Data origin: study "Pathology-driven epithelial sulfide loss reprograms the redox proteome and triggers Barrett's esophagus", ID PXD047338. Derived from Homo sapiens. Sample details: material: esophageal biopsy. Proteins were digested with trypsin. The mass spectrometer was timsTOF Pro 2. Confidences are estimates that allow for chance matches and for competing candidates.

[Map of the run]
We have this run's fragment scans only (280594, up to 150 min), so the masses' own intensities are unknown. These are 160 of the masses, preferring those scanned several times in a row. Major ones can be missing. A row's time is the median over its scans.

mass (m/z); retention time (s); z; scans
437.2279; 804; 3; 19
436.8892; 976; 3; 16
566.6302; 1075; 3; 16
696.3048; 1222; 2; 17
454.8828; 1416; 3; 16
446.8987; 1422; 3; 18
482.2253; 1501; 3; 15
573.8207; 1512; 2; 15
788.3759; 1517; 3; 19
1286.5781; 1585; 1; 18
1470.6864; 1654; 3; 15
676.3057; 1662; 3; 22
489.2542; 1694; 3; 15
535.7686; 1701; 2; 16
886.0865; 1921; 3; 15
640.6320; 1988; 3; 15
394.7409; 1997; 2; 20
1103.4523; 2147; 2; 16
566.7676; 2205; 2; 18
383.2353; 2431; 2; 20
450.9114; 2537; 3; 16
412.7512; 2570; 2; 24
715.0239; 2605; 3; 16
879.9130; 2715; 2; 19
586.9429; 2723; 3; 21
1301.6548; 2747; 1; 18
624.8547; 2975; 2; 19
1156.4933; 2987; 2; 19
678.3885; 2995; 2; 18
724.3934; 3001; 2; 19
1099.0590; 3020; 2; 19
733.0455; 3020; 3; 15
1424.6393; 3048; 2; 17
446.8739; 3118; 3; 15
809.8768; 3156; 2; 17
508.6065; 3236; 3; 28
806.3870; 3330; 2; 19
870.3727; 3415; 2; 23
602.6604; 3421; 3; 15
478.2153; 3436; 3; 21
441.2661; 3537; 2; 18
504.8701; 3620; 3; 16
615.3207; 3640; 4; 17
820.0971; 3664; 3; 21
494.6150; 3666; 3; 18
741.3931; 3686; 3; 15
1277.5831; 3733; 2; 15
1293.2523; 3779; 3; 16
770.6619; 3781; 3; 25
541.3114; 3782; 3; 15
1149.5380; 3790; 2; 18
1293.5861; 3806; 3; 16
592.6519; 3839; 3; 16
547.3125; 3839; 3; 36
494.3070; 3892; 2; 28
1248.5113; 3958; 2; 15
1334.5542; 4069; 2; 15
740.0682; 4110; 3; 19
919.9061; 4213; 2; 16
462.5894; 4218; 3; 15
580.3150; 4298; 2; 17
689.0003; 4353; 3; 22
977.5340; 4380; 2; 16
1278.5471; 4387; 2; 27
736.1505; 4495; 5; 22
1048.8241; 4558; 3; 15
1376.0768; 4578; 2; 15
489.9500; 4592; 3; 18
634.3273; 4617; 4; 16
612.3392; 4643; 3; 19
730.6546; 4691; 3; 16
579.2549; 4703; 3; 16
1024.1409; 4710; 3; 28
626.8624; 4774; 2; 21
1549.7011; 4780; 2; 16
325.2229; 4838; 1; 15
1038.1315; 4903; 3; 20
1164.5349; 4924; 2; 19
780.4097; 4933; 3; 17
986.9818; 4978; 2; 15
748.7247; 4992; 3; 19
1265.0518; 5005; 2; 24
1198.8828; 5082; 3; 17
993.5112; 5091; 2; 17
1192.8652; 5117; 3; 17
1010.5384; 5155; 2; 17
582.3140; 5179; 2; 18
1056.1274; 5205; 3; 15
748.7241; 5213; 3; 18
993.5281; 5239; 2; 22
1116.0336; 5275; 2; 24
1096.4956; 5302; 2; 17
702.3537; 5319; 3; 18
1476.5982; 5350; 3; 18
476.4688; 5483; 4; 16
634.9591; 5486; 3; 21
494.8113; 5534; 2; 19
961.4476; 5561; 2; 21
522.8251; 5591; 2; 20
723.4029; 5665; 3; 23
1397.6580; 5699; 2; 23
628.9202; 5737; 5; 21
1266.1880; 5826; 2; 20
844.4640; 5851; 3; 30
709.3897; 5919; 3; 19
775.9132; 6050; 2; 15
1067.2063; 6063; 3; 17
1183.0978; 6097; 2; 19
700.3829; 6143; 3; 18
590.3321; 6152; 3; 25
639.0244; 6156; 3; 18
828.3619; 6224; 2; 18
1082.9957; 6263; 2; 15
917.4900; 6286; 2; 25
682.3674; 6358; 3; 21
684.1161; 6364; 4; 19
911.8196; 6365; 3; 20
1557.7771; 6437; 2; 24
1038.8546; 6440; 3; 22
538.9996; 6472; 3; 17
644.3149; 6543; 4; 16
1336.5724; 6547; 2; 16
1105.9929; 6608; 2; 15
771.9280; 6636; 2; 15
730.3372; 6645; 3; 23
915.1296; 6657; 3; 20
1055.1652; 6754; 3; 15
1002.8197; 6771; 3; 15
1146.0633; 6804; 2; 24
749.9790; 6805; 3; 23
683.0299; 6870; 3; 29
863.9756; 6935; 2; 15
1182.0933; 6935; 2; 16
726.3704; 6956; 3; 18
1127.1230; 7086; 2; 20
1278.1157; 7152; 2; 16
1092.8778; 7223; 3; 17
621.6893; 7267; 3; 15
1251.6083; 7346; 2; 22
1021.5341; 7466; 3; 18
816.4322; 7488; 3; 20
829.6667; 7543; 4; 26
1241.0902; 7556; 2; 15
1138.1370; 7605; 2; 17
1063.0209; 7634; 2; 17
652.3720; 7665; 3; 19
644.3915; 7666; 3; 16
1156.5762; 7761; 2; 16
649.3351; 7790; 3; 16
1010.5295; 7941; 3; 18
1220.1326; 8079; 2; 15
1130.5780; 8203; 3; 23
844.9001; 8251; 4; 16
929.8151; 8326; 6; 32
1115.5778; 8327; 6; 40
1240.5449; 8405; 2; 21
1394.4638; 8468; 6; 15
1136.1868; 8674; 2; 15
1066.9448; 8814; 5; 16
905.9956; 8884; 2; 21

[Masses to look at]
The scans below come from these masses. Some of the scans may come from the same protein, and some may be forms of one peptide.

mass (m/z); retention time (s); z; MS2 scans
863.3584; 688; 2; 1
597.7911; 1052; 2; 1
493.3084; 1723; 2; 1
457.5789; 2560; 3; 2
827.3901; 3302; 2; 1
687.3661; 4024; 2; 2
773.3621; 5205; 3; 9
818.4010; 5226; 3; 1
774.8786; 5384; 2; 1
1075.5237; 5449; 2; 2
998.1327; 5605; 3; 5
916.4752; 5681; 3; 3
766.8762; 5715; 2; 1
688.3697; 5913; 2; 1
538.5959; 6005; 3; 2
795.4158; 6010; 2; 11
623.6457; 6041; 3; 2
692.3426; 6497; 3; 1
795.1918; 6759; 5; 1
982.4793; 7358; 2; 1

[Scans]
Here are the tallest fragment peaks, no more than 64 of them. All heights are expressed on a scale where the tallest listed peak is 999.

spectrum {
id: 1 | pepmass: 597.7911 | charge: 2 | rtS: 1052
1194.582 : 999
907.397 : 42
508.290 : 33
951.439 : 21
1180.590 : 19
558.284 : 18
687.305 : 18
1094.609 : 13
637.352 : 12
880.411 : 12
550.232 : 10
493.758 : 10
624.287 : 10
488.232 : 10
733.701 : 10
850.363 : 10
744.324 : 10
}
Fragment annotation:
| m/z | ion |
|---|---|
| 508.29 | y4 |
| 880.41 | y7 |
| 951.44 | y8 |
| 687.31 | b6 |
| 850.36 | b7 |
| 907.40 | b8 |
| 1194.58 | precursor |
Proposed sequence: SRANEEYGLR [probable, 90%]
Protein: Tight junction protein 2 (TJP2, Q9UDY2)

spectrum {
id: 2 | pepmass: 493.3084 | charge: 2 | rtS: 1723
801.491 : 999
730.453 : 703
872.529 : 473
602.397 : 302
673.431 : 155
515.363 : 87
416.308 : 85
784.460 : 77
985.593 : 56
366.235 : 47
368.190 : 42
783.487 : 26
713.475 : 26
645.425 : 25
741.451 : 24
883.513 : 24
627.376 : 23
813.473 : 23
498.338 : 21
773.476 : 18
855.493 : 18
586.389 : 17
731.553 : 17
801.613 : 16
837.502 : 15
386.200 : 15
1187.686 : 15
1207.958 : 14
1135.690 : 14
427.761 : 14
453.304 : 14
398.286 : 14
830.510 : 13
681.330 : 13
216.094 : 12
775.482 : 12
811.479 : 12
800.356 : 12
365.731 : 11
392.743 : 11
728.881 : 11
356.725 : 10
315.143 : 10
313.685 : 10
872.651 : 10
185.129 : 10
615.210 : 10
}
Fragment annotation:
| m/z | ion |
|---|---|
| 515.36 | y4 |
| 602.40 | y5 |
| 673.43 | y6 |
| 730.45 | y7 |
| 365.73 | y7++ |
| 801.49 | y8 |
| 872.53 | y9 |
| 185.13 | b2 |
| 398.29 | y3-H2O |
| 498.34 | y4-NH3 |
| 356.73 | y7-H2O++ |
| 783.49 | y8-H2O |
| 784.46 | y8-NH3 |
| 855.49 | y9-NH3 |
| 427.76 | y9-H2O++ |
Proposed sequence: LAAGASVLKR [confident, 99%]
Protein: SH3 domain-binding protein 1 (SH3BP1, Q9Y3L3) (or a close relative)

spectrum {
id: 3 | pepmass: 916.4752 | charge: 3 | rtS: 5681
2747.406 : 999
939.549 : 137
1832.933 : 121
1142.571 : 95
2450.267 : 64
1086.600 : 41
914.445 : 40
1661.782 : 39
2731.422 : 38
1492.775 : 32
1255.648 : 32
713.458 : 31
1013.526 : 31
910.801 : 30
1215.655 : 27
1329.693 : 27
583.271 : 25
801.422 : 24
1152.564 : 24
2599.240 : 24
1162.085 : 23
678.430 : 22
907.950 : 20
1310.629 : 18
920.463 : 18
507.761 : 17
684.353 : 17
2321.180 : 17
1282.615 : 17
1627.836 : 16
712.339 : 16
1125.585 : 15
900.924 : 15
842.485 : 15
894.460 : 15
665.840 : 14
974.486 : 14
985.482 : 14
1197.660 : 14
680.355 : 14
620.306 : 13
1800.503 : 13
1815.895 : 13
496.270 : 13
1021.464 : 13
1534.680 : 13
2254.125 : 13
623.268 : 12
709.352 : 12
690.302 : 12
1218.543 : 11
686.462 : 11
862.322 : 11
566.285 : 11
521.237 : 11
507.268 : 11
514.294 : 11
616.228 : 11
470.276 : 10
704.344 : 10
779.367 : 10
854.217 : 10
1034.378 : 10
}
Fragment annotation:
| m/z | ion |
|---|---|
| 713.46 | y6 |
| 842.49 | y7 |
| 939.55 | y8 |
| 470.28 | y8++ |
| 1086.60 | y9 |
| 1215.66 | y10 |
| 1329.69 | y11 |
| 1492.78 | y12 |
| 2321.18 | y19 |
| 914.45 | b8 |
| 1013.53 | b9 |
| 507.27 | b9++ |
| 1142.57 | b10 |
| 1255.65 | b11 |
| 1661.78 | b14 |
| 1197.66 | y10-H2O |
| 1152.56 | y19-NH3++ |
| 910.80 | precursor-NH3+++ |
| 2747.41 | precursor |
Proposed sequence: NALKQETEVELYNEFPEPIKLDK [confident, 99%]
Protein: Ras-related protein Rab-7a (RAB7A, P51149)

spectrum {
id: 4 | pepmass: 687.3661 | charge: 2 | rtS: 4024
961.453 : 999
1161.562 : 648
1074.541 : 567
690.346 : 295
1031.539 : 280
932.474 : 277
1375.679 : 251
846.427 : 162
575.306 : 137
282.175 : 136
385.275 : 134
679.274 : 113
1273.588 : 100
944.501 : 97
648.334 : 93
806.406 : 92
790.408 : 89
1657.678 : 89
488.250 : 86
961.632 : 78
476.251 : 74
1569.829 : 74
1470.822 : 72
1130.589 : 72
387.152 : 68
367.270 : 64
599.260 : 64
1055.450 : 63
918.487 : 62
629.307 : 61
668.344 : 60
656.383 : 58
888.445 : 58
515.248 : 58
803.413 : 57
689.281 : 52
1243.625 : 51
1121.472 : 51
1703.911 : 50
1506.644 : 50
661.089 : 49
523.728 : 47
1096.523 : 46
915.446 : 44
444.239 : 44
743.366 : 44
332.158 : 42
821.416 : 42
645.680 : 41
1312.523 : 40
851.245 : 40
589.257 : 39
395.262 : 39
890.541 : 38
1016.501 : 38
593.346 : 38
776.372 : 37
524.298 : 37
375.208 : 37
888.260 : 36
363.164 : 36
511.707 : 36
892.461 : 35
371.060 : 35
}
Fragment annotation:
| m/z | ion |
|---|---|
| 476.25 | y4 |
| 575.31 | y5 |
| 690.35 | y6 |
| 846.43 | y8 |
| 961.45 | y9 |
| 1074.54 | y10 |
| 1161.56 | y11 |
| 629.31 | y12-NH3++ |
| 282.18 | b3-H2O |
| 395.26 | b4-H2O |
| 387.15 | internal N(deam)GVD |
Proposed sequence: VLSIN(deam)GVDVTEAR [confident, 99%]
Protein: Protein scribble homolog (SCRIB, Q14160)

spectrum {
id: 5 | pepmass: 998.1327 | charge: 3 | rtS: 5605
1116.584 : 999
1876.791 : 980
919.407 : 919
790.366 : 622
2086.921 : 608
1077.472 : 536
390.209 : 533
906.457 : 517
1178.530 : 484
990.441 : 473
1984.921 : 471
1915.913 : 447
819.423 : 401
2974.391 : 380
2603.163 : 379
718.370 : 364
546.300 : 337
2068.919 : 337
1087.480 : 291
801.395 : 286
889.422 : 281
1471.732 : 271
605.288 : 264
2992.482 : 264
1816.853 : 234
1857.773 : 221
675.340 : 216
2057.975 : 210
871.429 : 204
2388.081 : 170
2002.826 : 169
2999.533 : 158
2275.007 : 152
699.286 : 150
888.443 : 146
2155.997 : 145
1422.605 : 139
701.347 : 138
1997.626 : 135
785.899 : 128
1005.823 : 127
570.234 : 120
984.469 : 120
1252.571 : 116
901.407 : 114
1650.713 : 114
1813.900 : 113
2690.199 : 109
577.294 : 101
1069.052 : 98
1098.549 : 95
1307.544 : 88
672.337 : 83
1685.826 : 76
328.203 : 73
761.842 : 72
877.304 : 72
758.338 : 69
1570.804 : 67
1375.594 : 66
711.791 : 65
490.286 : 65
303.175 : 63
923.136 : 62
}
Fragment annotation:
| m/z | ion |
|---|---|
| 303.18 | y2 |
| 390.21 | y3 |
| 546.30 | y5 |
| 675.34 | y6 |
| 790.37 | y7 |
| 919.41 | y8 |
| 990.44 | y9 |
| 1077.47 | y10 |
| 1178.53 | y11 |
| 1307.54 | y12 |
| 1422.61 | y13 |
| 711.79 | y13++ |
| 1650.71 | y15 |
| 1876.79 | y17 |
| 2086.92 | y19 |
| 1087.48 | y20++ |
| 2275.01 | y21 |
| 2388.08 | y22 |
| 605.29 | b5 |
| 718.37 | b6 |
| 819.42 | b7 |
| 906.46 | b8 |
| 1116.58 | b10 |
| 1471.73 | b13 |
| 1570.80 | b14 |
| 1685.83 | b15 |
| 1915.91 | b17 |
| 2603.16 | b24 |
| 2690.20 | b25 |
| 901.41 | y8-H2O |
| 2068.92 | y19-H2O |
| 2156.00 | y20-H2O |
| 701.35 | b6-NH3 |
| 801.40 | b7-H2O |
| 888.44 | b8-H2O |
| 889.42 | b8-NH3 |
| 1984.92 | b18-H2O |
| 577.29 | a5 |
| 570.23 | internal PEEVD |
Proposed sequence: VLDNYLTSPLPEEVDETSAEDEGVSQR [confident, 99%]
Protein: Chloride intracellular channel protein 1 (CLIC1, O00299)

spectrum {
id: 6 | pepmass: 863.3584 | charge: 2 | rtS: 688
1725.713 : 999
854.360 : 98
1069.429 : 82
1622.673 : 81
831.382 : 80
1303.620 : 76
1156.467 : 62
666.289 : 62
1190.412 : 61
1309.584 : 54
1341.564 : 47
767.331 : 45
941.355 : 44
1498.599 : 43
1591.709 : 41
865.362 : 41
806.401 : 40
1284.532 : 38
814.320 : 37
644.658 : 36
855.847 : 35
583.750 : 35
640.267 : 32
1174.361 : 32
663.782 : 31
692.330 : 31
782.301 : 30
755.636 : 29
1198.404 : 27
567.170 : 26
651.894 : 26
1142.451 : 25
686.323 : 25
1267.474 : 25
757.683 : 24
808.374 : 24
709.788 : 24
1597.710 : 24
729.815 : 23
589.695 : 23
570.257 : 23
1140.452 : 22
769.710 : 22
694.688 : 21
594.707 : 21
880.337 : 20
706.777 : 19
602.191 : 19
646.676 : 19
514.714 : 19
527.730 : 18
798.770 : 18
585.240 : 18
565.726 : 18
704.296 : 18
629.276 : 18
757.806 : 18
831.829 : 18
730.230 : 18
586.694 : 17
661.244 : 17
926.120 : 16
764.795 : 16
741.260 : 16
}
Fragment annotation:
| m/z | ion |
|---|---|
| 941.36 | y7 |
| 1069.43 | y8 |
| 1156.47 | y9 |
| 1284.53 | y10 |
| 570.26 | b6 |
| 1267.47 | y10-NH3 |
| 640.27 | b7-NH3 |
| 767.33 | b8-H2O |
| 854.36 | precursor-H2O++ |
| 1725.71 | precursor |
Proposed sequence: GAGQQQSQEM(ox)M(ox)EVDR [probable, 90%]
Protein: Protein phosphatase 1 regulatory subunit 7 (PPP1R7, Q15435)

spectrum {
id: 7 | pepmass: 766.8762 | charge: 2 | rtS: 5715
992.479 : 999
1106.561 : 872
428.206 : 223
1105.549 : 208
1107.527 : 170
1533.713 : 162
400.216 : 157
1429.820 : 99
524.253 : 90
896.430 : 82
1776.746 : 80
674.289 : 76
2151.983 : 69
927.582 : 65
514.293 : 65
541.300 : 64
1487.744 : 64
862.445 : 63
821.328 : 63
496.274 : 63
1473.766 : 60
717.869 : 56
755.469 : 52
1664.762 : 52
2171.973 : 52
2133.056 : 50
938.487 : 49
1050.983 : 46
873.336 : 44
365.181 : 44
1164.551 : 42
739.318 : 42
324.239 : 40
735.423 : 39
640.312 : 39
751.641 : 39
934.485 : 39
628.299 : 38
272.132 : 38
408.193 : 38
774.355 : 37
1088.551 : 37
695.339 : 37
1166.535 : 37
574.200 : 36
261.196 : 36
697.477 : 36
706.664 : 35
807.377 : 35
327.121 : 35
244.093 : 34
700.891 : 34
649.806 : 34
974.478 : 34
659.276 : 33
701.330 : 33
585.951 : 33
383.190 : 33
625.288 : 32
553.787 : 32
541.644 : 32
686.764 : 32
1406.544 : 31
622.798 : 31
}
Fragment annotation:
| m/z | ion |
|---|---|
| 992.48 | y8 |
| 1105.55 | y9 |
| 428.21 | b4 |
| 541.30 | b5 |
| 974.48 | y8-H2O |
| 1088.55 | y9-NH3 |
| 701.33 | y12-H2O++ |
| 400.22 | a4 |
| 674.29 | internal PDWFQ |
Proposed sequence: LANELPDWFQTAK [possible, 60%]
Protein: Tight junction protein 2 (TJP2, Q9UDY2), if the peptide is right

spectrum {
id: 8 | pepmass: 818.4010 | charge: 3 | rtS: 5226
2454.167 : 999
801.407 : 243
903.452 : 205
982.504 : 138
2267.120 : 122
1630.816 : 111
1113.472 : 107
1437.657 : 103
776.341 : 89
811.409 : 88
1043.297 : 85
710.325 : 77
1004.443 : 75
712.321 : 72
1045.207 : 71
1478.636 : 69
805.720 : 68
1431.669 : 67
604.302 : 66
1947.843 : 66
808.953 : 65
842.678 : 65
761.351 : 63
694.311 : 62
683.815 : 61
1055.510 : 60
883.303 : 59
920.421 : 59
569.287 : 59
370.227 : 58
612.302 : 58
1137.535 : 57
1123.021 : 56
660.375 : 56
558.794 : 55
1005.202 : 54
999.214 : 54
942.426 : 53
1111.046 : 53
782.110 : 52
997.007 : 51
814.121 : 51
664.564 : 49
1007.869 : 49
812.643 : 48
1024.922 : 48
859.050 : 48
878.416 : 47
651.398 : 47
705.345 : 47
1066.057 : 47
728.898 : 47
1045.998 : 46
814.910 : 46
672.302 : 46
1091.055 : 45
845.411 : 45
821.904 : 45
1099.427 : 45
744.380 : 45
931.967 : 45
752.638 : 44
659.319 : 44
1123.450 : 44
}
Fragment annotation:
| m/z | ion |
|---|---|
| 903.45 | y8 |
| 801.41 | y14++ |
| 1046.00 | y18++ |
| 604.30 | b5 |
| 705.35 | b6 |
| 683.82 | b11++ |
| 1437.66 | b12 |
| 811.41 | b14++ |
| 710.33 | b12-H2O++ |
Proposed sequence: SFQQLTM(ox)EKEQALADLNSVER [probable, 90%]
Protein: Transforming acidic coiled-coil-containing protein 1 (TACC1, O75410)

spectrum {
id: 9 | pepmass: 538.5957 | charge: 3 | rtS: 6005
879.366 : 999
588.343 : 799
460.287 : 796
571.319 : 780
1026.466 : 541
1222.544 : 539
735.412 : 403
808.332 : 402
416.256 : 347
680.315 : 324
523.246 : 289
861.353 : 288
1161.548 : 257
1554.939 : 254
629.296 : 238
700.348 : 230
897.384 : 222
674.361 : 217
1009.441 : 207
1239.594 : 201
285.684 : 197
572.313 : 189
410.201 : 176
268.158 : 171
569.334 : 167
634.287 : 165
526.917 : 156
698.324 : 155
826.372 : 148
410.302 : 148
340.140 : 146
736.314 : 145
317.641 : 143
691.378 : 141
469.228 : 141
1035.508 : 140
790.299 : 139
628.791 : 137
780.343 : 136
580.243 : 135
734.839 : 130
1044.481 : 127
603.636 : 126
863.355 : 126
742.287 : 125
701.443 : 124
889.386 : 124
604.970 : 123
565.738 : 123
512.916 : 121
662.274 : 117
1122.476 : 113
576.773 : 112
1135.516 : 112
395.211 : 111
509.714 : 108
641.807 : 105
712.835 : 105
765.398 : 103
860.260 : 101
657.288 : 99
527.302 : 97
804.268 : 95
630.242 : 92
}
Fragment annotation:
| m/z | ion |
|---|---|
| 460.29 | y4 |
| 588.34 | y5 |
| 735.41 | y6 |
| 808.33 | b7 |
| 879.37 | b8 |
| 1026.47 | b9 |
| 571.32 | y5-NH3 |
| 395.21 | y7-NH3++ |
| 662.27 | b6-H2O |
| 861.35 | b8-H2O |
| 780.34 | a7 |
Proposed sequence: EAINVEQAFQTIAR with an aluminium ion in place of three protons (+23.958 Da); the site is not settled [possible, 40%]
Protein: Ras-related protein Rab-7a (RAB7A, P51149), if the peptide is right

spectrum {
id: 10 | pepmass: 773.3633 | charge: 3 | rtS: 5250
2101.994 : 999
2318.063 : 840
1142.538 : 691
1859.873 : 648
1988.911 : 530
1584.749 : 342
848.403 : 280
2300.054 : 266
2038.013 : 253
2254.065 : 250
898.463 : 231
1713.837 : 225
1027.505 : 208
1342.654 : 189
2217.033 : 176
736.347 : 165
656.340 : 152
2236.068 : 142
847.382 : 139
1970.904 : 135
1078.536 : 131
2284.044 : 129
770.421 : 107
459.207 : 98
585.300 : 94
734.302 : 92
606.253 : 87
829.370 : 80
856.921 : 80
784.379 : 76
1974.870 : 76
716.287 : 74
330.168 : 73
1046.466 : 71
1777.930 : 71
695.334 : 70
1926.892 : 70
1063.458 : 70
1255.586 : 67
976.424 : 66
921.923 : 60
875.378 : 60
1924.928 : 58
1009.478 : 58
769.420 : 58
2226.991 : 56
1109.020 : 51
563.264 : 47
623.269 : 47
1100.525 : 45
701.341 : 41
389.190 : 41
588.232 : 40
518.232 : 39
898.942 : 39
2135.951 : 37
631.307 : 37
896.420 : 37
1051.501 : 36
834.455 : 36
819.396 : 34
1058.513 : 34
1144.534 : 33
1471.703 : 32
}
Fragment annotation: no ion series assigned
Proposed sequence: no peptide assigned

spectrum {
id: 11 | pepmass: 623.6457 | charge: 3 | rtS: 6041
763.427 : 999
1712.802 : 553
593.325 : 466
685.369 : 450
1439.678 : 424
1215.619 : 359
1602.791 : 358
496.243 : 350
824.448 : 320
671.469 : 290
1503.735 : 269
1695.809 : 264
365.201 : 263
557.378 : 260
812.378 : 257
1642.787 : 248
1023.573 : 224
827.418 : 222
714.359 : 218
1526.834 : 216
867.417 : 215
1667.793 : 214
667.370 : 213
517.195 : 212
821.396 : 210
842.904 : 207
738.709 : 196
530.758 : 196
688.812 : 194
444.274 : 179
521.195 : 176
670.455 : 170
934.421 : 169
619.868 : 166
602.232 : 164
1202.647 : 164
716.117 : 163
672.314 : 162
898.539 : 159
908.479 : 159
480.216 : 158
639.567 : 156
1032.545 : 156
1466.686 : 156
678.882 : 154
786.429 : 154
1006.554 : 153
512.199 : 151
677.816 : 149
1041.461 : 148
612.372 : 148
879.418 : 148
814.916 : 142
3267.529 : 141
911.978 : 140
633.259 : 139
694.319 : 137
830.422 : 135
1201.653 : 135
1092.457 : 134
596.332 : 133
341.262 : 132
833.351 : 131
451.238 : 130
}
Fragment annotation:
| m/z | ion |
|---|---|
| 593.33 | y5 |
| 763.43 | y7 |
| 842.90 | y16++ |
| 934.42 | b9 |
| 1032.55 | y10-NH3 |
| 1667.79 | y16-NH3 |
Proposed sequence: LAALNPESNTAGLDIFAK, carrying an aluminium ion in place of three protons (+23.958 Da) at an undetermined site [possible, 40%]
Protein: Chloride intracellular channel protein 1 (CLIC1, O00299), if the peptide is right

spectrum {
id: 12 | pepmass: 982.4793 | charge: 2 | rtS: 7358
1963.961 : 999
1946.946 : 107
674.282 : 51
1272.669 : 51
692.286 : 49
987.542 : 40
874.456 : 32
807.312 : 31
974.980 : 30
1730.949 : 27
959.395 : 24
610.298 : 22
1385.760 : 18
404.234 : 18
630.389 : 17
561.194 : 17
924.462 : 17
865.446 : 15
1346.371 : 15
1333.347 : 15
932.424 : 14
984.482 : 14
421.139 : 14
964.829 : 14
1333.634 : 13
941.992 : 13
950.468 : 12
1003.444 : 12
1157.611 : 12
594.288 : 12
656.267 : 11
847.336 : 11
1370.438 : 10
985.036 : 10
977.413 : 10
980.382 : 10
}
Fragment annotation:
| m/z | ion |
|---|---|
| 630.39 | y5 |
| 874.46 | y7 |
| 987.54 | y8 |
| 1272.67 | y11 |
| 1385.76 | y12 |
| 865.45 | y16++ |
| 421.14 | b4 |
| 692.29 | b7 |
| 807.31 | b8 |
| 977.41 | b10 |
| 561.19 | b6-H2O |
| 674.28 | b7-H2O |
| 1963.96 | precursor |
Proposed sequence: SM(ox)GEGTIN(deam)GLLDELLQTR [probable, 90%]
Protein: Caspase-1 (CASP1, P29466) (or a close relative)

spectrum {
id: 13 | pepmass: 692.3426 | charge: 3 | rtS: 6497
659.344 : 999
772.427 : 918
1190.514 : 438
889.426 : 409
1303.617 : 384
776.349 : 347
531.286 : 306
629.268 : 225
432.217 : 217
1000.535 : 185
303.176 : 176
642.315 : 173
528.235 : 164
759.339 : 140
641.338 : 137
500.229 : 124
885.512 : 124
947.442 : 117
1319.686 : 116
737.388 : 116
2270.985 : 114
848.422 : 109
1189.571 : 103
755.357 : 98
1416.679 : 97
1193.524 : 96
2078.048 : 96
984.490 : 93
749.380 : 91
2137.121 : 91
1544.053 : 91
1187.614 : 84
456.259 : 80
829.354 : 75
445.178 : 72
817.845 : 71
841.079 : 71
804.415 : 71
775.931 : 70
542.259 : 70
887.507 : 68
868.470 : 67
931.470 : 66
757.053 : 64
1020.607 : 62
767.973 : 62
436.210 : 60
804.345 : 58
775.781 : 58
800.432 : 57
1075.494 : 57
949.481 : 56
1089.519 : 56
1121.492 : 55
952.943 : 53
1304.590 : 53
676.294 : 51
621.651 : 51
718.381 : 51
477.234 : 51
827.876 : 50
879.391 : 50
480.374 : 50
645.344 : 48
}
Fragment annotation:
| m/z | ion |
|---|---|
| 303.18 | y2 |
| 432.22 | y3 |
| 531.29 | y4 |
| 659.34 | y5 |
| 772.43 | y6 |
| 885.51 | y7 |
| 1000.54 | y8 |
| 500.23 | b5 |
| 629.27 | b6 |
| 776.35 | b7 |
| 889.43 | b8 |
| 1075.49 | b10 |
| 1190.51 | b11 |
| 1416.68 | b13 |
| 641.34 | y5-H2O |
| 642.32 | y5-NH3 |
Proposed sequence: TPETAEFLGEDLLQVEQR [confident, 98%]
Protein: SH3 domain-binding protein 1 (SH3BP1, Q9Y3L3)

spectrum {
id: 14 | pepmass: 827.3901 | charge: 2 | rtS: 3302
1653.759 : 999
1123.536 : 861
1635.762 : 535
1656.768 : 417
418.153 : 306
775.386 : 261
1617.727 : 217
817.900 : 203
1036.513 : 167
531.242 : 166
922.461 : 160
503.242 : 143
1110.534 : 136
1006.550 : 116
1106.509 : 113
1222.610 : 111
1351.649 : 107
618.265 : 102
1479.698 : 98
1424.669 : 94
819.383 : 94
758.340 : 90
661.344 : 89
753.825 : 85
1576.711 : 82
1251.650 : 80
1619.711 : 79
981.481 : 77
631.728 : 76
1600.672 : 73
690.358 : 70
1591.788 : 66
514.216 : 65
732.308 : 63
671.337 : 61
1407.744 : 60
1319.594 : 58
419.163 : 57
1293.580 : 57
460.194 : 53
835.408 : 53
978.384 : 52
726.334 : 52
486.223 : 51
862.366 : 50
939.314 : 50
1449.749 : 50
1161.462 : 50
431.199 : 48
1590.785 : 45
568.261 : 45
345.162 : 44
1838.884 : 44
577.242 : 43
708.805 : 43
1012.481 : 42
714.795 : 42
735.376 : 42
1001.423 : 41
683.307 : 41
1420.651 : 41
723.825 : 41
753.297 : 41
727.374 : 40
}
Fragment annotation:
| m/z | ion |
|---|---|
| 661.34 | y6 |
| 775.39 | y7 |
| 922.46 | y8 |
| 1036.51 | y9 |
| 1123.54 | y10 |
| 1479.70 | y13 |
| 418.15 | b4 |
| 531.24 | b5 |
| 618.27 | b6 |
| 732.31 | b7 |
| 1420.65 | b13 |
| 1106.51 | y10-NH3 |
| 514.22 | b5-NH3 |
| 862.37 | b8-NH3 |
| 1161.46 | b11-NH3 |
| 503.24 | a5 |
| 1653.76 | precursor |
Proposed sequence: SSENISNFNNALESK [confident, 99%]
Protein: PDZ and LIM domain protein 1 (PDLIM1, O00151)

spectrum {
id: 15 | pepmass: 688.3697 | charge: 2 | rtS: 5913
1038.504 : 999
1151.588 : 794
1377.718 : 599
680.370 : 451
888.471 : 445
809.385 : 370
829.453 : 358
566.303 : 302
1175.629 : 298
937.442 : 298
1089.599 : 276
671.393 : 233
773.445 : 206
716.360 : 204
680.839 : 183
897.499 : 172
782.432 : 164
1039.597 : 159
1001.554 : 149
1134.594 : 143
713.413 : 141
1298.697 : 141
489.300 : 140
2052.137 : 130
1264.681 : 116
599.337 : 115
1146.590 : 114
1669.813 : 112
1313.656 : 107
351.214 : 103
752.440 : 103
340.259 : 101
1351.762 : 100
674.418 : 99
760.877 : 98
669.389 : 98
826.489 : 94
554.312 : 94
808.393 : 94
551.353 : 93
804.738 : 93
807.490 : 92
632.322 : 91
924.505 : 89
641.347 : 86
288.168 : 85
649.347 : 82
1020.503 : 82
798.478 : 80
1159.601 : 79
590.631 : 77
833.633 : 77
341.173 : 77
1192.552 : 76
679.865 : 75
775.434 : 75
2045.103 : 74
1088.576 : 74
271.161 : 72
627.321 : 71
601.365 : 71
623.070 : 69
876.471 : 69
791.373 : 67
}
Fragment annotation:
| m/z | ion |
|---|---|
| 601.37 | y5 |
| 773.45 | y7 |
| 1001.55 | y9 |
| 1088.58 | y10 |
| 1175.63 | y11 |
| 888.47 | b9 |
| 679.87 | precursor-NH3++ |
Proposed sequence: SLSSLDTALAELR [probable, 90%]
Protein: SH3 domain-binding protein 1 (SH3BP1, Q9Y3L3) (or a close relative)

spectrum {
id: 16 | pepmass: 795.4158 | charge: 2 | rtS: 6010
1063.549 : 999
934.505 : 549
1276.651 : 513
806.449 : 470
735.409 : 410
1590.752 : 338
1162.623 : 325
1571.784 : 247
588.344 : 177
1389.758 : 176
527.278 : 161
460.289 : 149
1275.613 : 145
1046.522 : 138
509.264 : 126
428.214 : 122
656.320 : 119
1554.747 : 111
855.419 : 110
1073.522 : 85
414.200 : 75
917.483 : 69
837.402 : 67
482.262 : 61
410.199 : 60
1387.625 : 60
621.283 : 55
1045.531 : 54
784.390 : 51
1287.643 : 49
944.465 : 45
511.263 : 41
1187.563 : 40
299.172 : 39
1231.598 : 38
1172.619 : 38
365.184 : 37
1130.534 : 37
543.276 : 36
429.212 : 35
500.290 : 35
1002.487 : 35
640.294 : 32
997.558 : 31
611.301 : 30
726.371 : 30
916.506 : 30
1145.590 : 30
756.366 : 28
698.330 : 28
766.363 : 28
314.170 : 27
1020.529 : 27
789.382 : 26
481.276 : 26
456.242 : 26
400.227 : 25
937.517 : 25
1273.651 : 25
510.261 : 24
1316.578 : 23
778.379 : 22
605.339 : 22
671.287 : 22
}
Fragment annotation:
| m/z | ion |
|---|---|
| 460.29 | y4 |
| 588.34 | y5 |
| 735.41 | y6 |
| 806.45 | y7 |
| 934.51 | y8 |
| 1063.55 | y9 |
| 1162.62 | y10 |
| 1276.65 | y11 |
| 1389.76 | y12 |
| 314.17 | b3 |
| 428.21 | b4 |
| 527.28 | b5 |
| 656.32 | b6 |
| 784.39 | b7 |
| 855.42 | b8 |
| 1002.49 | b9 |
| 1130.53 | b10 |
| 1231.60 | b11 |
| 916.51 | y8-H2O |
| 917.48 | y8-NH3 |
| 1045.53 | y9-H2O |
| 1046.52 | y9-NH3 |
| 1145.59 | y10-NH3 |
| 410.20 | b4-H2O |
| 509.26 | b5-H2O |
| 510.26 | b5-NH3 |
| 766.36 | b7-H2O |
| 837.40 | b8-H2O |
| 299.17 | internal AIN |
| 456.24 | internal INVE |
Proposed sequence: EAINVEQAFQTIAR [confident, 99%]
Protein: Ras-related protein Rab-7a (RAB7A, P51149)

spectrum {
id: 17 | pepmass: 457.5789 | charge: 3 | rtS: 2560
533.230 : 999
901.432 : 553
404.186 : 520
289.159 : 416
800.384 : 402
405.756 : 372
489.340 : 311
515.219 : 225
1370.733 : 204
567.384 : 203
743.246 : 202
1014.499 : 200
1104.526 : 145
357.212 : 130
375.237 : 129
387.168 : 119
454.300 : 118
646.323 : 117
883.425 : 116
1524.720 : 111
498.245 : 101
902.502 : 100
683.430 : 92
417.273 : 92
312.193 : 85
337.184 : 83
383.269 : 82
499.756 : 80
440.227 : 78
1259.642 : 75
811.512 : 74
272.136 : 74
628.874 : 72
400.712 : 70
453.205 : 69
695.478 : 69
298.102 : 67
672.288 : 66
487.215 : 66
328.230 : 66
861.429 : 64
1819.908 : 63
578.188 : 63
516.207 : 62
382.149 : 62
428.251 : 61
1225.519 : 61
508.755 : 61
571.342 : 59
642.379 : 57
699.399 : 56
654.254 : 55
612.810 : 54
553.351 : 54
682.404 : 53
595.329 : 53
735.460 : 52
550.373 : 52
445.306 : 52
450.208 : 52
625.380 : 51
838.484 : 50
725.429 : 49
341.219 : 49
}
Fragment annotation:
| m/z | ion |
|---|---|
| 289.16 | y3 |
| 404.19 | y4 |
| 533.23 | y5 |
| 646.32 | y6 |
| 725.43 | b7 |
| 838.48 | b8 |
| 272.14 | y3-NH3 |
| 387.17 | y4-NH3 |
| 515.22 | y5-H2O |
| 516.21 | y5-NH3 |
| 499.76 | y9-NH3++ |
Proposed sequence: AGARVRNIEDGGR [probable, 90%]
Protein: E3 ubiquitin-protein ligase Topors (TOPORS, Q9NS56)

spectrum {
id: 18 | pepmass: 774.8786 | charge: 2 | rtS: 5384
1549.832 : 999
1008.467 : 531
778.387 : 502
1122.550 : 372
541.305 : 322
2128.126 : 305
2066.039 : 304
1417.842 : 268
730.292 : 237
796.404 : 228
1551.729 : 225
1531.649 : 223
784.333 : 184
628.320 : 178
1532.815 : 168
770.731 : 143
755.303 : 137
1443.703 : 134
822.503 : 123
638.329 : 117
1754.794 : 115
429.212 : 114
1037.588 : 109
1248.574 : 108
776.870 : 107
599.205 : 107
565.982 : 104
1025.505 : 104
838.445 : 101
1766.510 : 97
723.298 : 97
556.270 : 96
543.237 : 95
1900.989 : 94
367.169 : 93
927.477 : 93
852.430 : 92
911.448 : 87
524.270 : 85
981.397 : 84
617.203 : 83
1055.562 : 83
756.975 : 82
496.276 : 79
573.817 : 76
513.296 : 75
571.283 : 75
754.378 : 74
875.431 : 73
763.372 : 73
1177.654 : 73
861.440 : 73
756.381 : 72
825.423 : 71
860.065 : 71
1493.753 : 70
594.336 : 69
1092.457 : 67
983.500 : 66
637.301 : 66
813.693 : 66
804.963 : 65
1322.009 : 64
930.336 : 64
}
Fragment annotation:
| m/z | ion |
|---|---|
| 594.34 | y5 |
| 796.40 | y6 |
| 1008.47 | y8 |
| 541.31 | b5 |
| 778.39 | y6-H2O |
| 524.27 | b5-NH3 |
Proposed sequence: LANELPDW(ox)FQTAK [unlikely, 35%]
Protein: Tight junction protein 2 (TJP2, Q9UDY2), if the peptide is right

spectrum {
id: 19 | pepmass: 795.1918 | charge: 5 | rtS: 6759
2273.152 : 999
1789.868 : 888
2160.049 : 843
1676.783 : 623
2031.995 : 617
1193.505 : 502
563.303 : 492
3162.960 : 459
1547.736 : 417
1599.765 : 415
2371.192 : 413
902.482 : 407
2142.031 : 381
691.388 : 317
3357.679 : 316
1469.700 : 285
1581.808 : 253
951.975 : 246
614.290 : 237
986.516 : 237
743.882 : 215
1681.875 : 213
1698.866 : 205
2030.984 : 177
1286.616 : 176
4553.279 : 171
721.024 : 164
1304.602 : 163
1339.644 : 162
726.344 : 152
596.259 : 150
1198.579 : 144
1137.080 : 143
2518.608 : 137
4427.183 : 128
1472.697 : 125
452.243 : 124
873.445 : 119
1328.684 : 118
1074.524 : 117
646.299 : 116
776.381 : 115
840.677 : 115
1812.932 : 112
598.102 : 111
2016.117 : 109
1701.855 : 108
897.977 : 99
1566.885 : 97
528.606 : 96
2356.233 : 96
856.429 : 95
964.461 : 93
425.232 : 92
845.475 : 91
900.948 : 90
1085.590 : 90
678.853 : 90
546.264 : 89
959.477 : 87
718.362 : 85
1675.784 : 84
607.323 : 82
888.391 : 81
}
Fragment annotation:
| m/z | ion |
|---|---|
| 691.39 | y6 |
| 902.48 | y8 |
| 1074.52 | y10 |
| 1547.74 | y14 |
| 1676.78 | y15 |
| 1789.87 | y16 |
| 951.98 | y17++ |
| 2032.00 | y18 |
| 2160.05 | y19 |
| 2273.15 | y20 |
| 1137.08 | y20++ |
| 3357.68 | y30 |
| 1339.64 | b12 |
| 1698.87 | b15 |
| 546.26 | y5-NH3 |
| 2142.03 | y19-H2O |
| 596.26 | b5-H2O |
| 1469.70 | b13-NH3 |
| 1581.81 | b14-H2O |
| 897.98 | b16-NH3++ |
Proposed sequence: QELNEPPKQSTSFLVLQEILESEEKGDPNKPSGFR selected as M+1 [probable, 90%]
Protein: PDZ and LIM domain protein 1 (PDLIM1, O00151)

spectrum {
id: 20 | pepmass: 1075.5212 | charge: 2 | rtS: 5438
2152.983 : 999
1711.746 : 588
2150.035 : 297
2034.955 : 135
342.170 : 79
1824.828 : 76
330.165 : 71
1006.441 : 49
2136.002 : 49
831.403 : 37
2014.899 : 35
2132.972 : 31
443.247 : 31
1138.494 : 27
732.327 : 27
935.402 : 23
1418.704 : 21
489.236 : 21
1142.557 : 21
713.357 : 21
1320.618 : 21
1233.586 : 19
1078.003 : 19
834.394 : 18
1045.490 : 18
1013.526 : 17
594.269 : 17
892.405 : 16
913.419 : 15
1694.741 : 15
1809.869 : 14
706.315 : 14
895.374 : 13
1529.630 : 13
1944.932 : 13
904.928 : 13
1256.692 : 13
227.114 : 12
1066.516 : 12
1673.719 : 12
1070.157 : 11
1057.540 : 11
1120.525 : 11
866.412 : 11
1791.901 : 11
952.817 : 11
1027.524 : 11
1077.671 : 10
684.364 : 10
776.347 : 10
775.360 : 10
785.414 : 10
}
Relative to scan 3, this peptide measures about 597.38 Da lighter. The peaks in common include scan 3's b9 and b10. Shifted by that mass: that scan's y8 to 342.17 (y3 here), y9 to 489.24 (y4 here), y11 to 732.33 (y6 here).
Fragment annotation:
| m/z | ion |
|---|---|
| 342.17 | y3 |
| 489.24 | y4 |
| 732.33 | y6 |
| 895.37 | y7 |
| 684.36 | b6 |
| 785.41 | b7 |
| 1013.53 | b9 |
| 1142.56 | b10 |
| 1418.70 | b12 |
| 831.40 | b14++ |
| 904.93 | b15++ |
| 2034.96 | b17 |
| 1066.52 | precursor-H2O++ |
| 2150.04 | precursor |
Proposed sequence: NALKQETEVELYNEFPEP [probable, 90%]
Protein: Ras-related protein Rab-7a (RAB7A, P51149)

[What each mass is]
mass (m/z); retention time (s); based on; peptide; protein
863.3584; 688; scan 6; GAGQQQSQEM(ox)M(ox)EVDR; PPP1R7
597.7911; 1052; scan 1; SRANEEYGLR; TJP2
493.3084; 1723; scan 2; LAAGASVLKR; SH3BP1 (or a close relative)
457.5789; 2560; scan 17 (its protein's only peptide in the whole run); AGARVRNIEDGGR; TOPORS (rests on one peptide)
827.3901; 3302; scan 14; SSENISNFNNALESK; PDLIM1
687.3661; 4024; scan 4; VLSIN(deam)GVDVTEAR; SCRIB
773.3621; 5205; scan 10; unassigned; -
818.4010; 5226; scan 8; SFQQLTM(ox)EKEQALADLNSVER; TACC1
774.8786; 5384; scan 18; LANELPDW(ox)FQTAK (only a guess); TJP2, if the peptide is right
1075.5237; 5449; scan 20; NALKQETEVELYNEFPEP; RAB7A
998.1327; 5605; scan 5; VLDNYLTSPLPEEVDETSAEDEGVSQR; CLIC1
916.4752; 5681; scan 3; NALKQETEVELYNEFPEPIKLDK; RAB7A
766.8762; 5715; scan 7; LANELPDWFQTAK (uncertain); TJP2, if the peptide is right
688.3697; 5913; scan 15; SLSSLDTALAELR; SH3BP1 (or a close relative)
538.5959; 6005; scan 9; EAINVEQAFQTIAR and an aluminium ion in place of three protons (+23.958 Da), position not fixed by the fragments (only a guess); RAB7A, if the peptide is right
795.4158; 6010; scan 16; EAINVEQAFQTIAR; RAB7A
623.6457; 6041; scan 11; LAALNPESNTAGLDIFAK + an aluminium ion in place of three protons (+23.958 Da) (site open) (only a guess); CLIC1, if the peptide is right
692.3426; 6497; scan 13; TPETAEFLGEDLLQVEQR; SH3BP1
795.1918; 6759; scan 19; QELNEPPKQSTSFLVLQEILESEEKGDPNKPSGFR selected as M+1; PDLIM1
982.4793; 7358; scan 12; SM(ox)GEGTIN(deam)GLLDELLQTR; CASP1 (or a close relative)

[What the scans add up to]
- Scans 2, 13 and 15: 3 peptides of SH3 domain-binding protein 1 (SH3BP1, Q9Y3L3). These scans cover residues 21-38, 241-253 and 313-322 of its 701 residues. 2 of the peptides could also come from a close relative.
- Scans 3, 16 and 20: 3 peptides of Ras-related protein Rab-7a (RAB7A, P51149). These scans cover residues 158-194 of its 207 residues. Scan 9 may belong here too.
- Scans 14 and 19: 2 peptides of PDZ and LIM domain protein 1 (PDLIM1, O00151). These scans cover residues 152-166 and 204-238 of its 329 residues.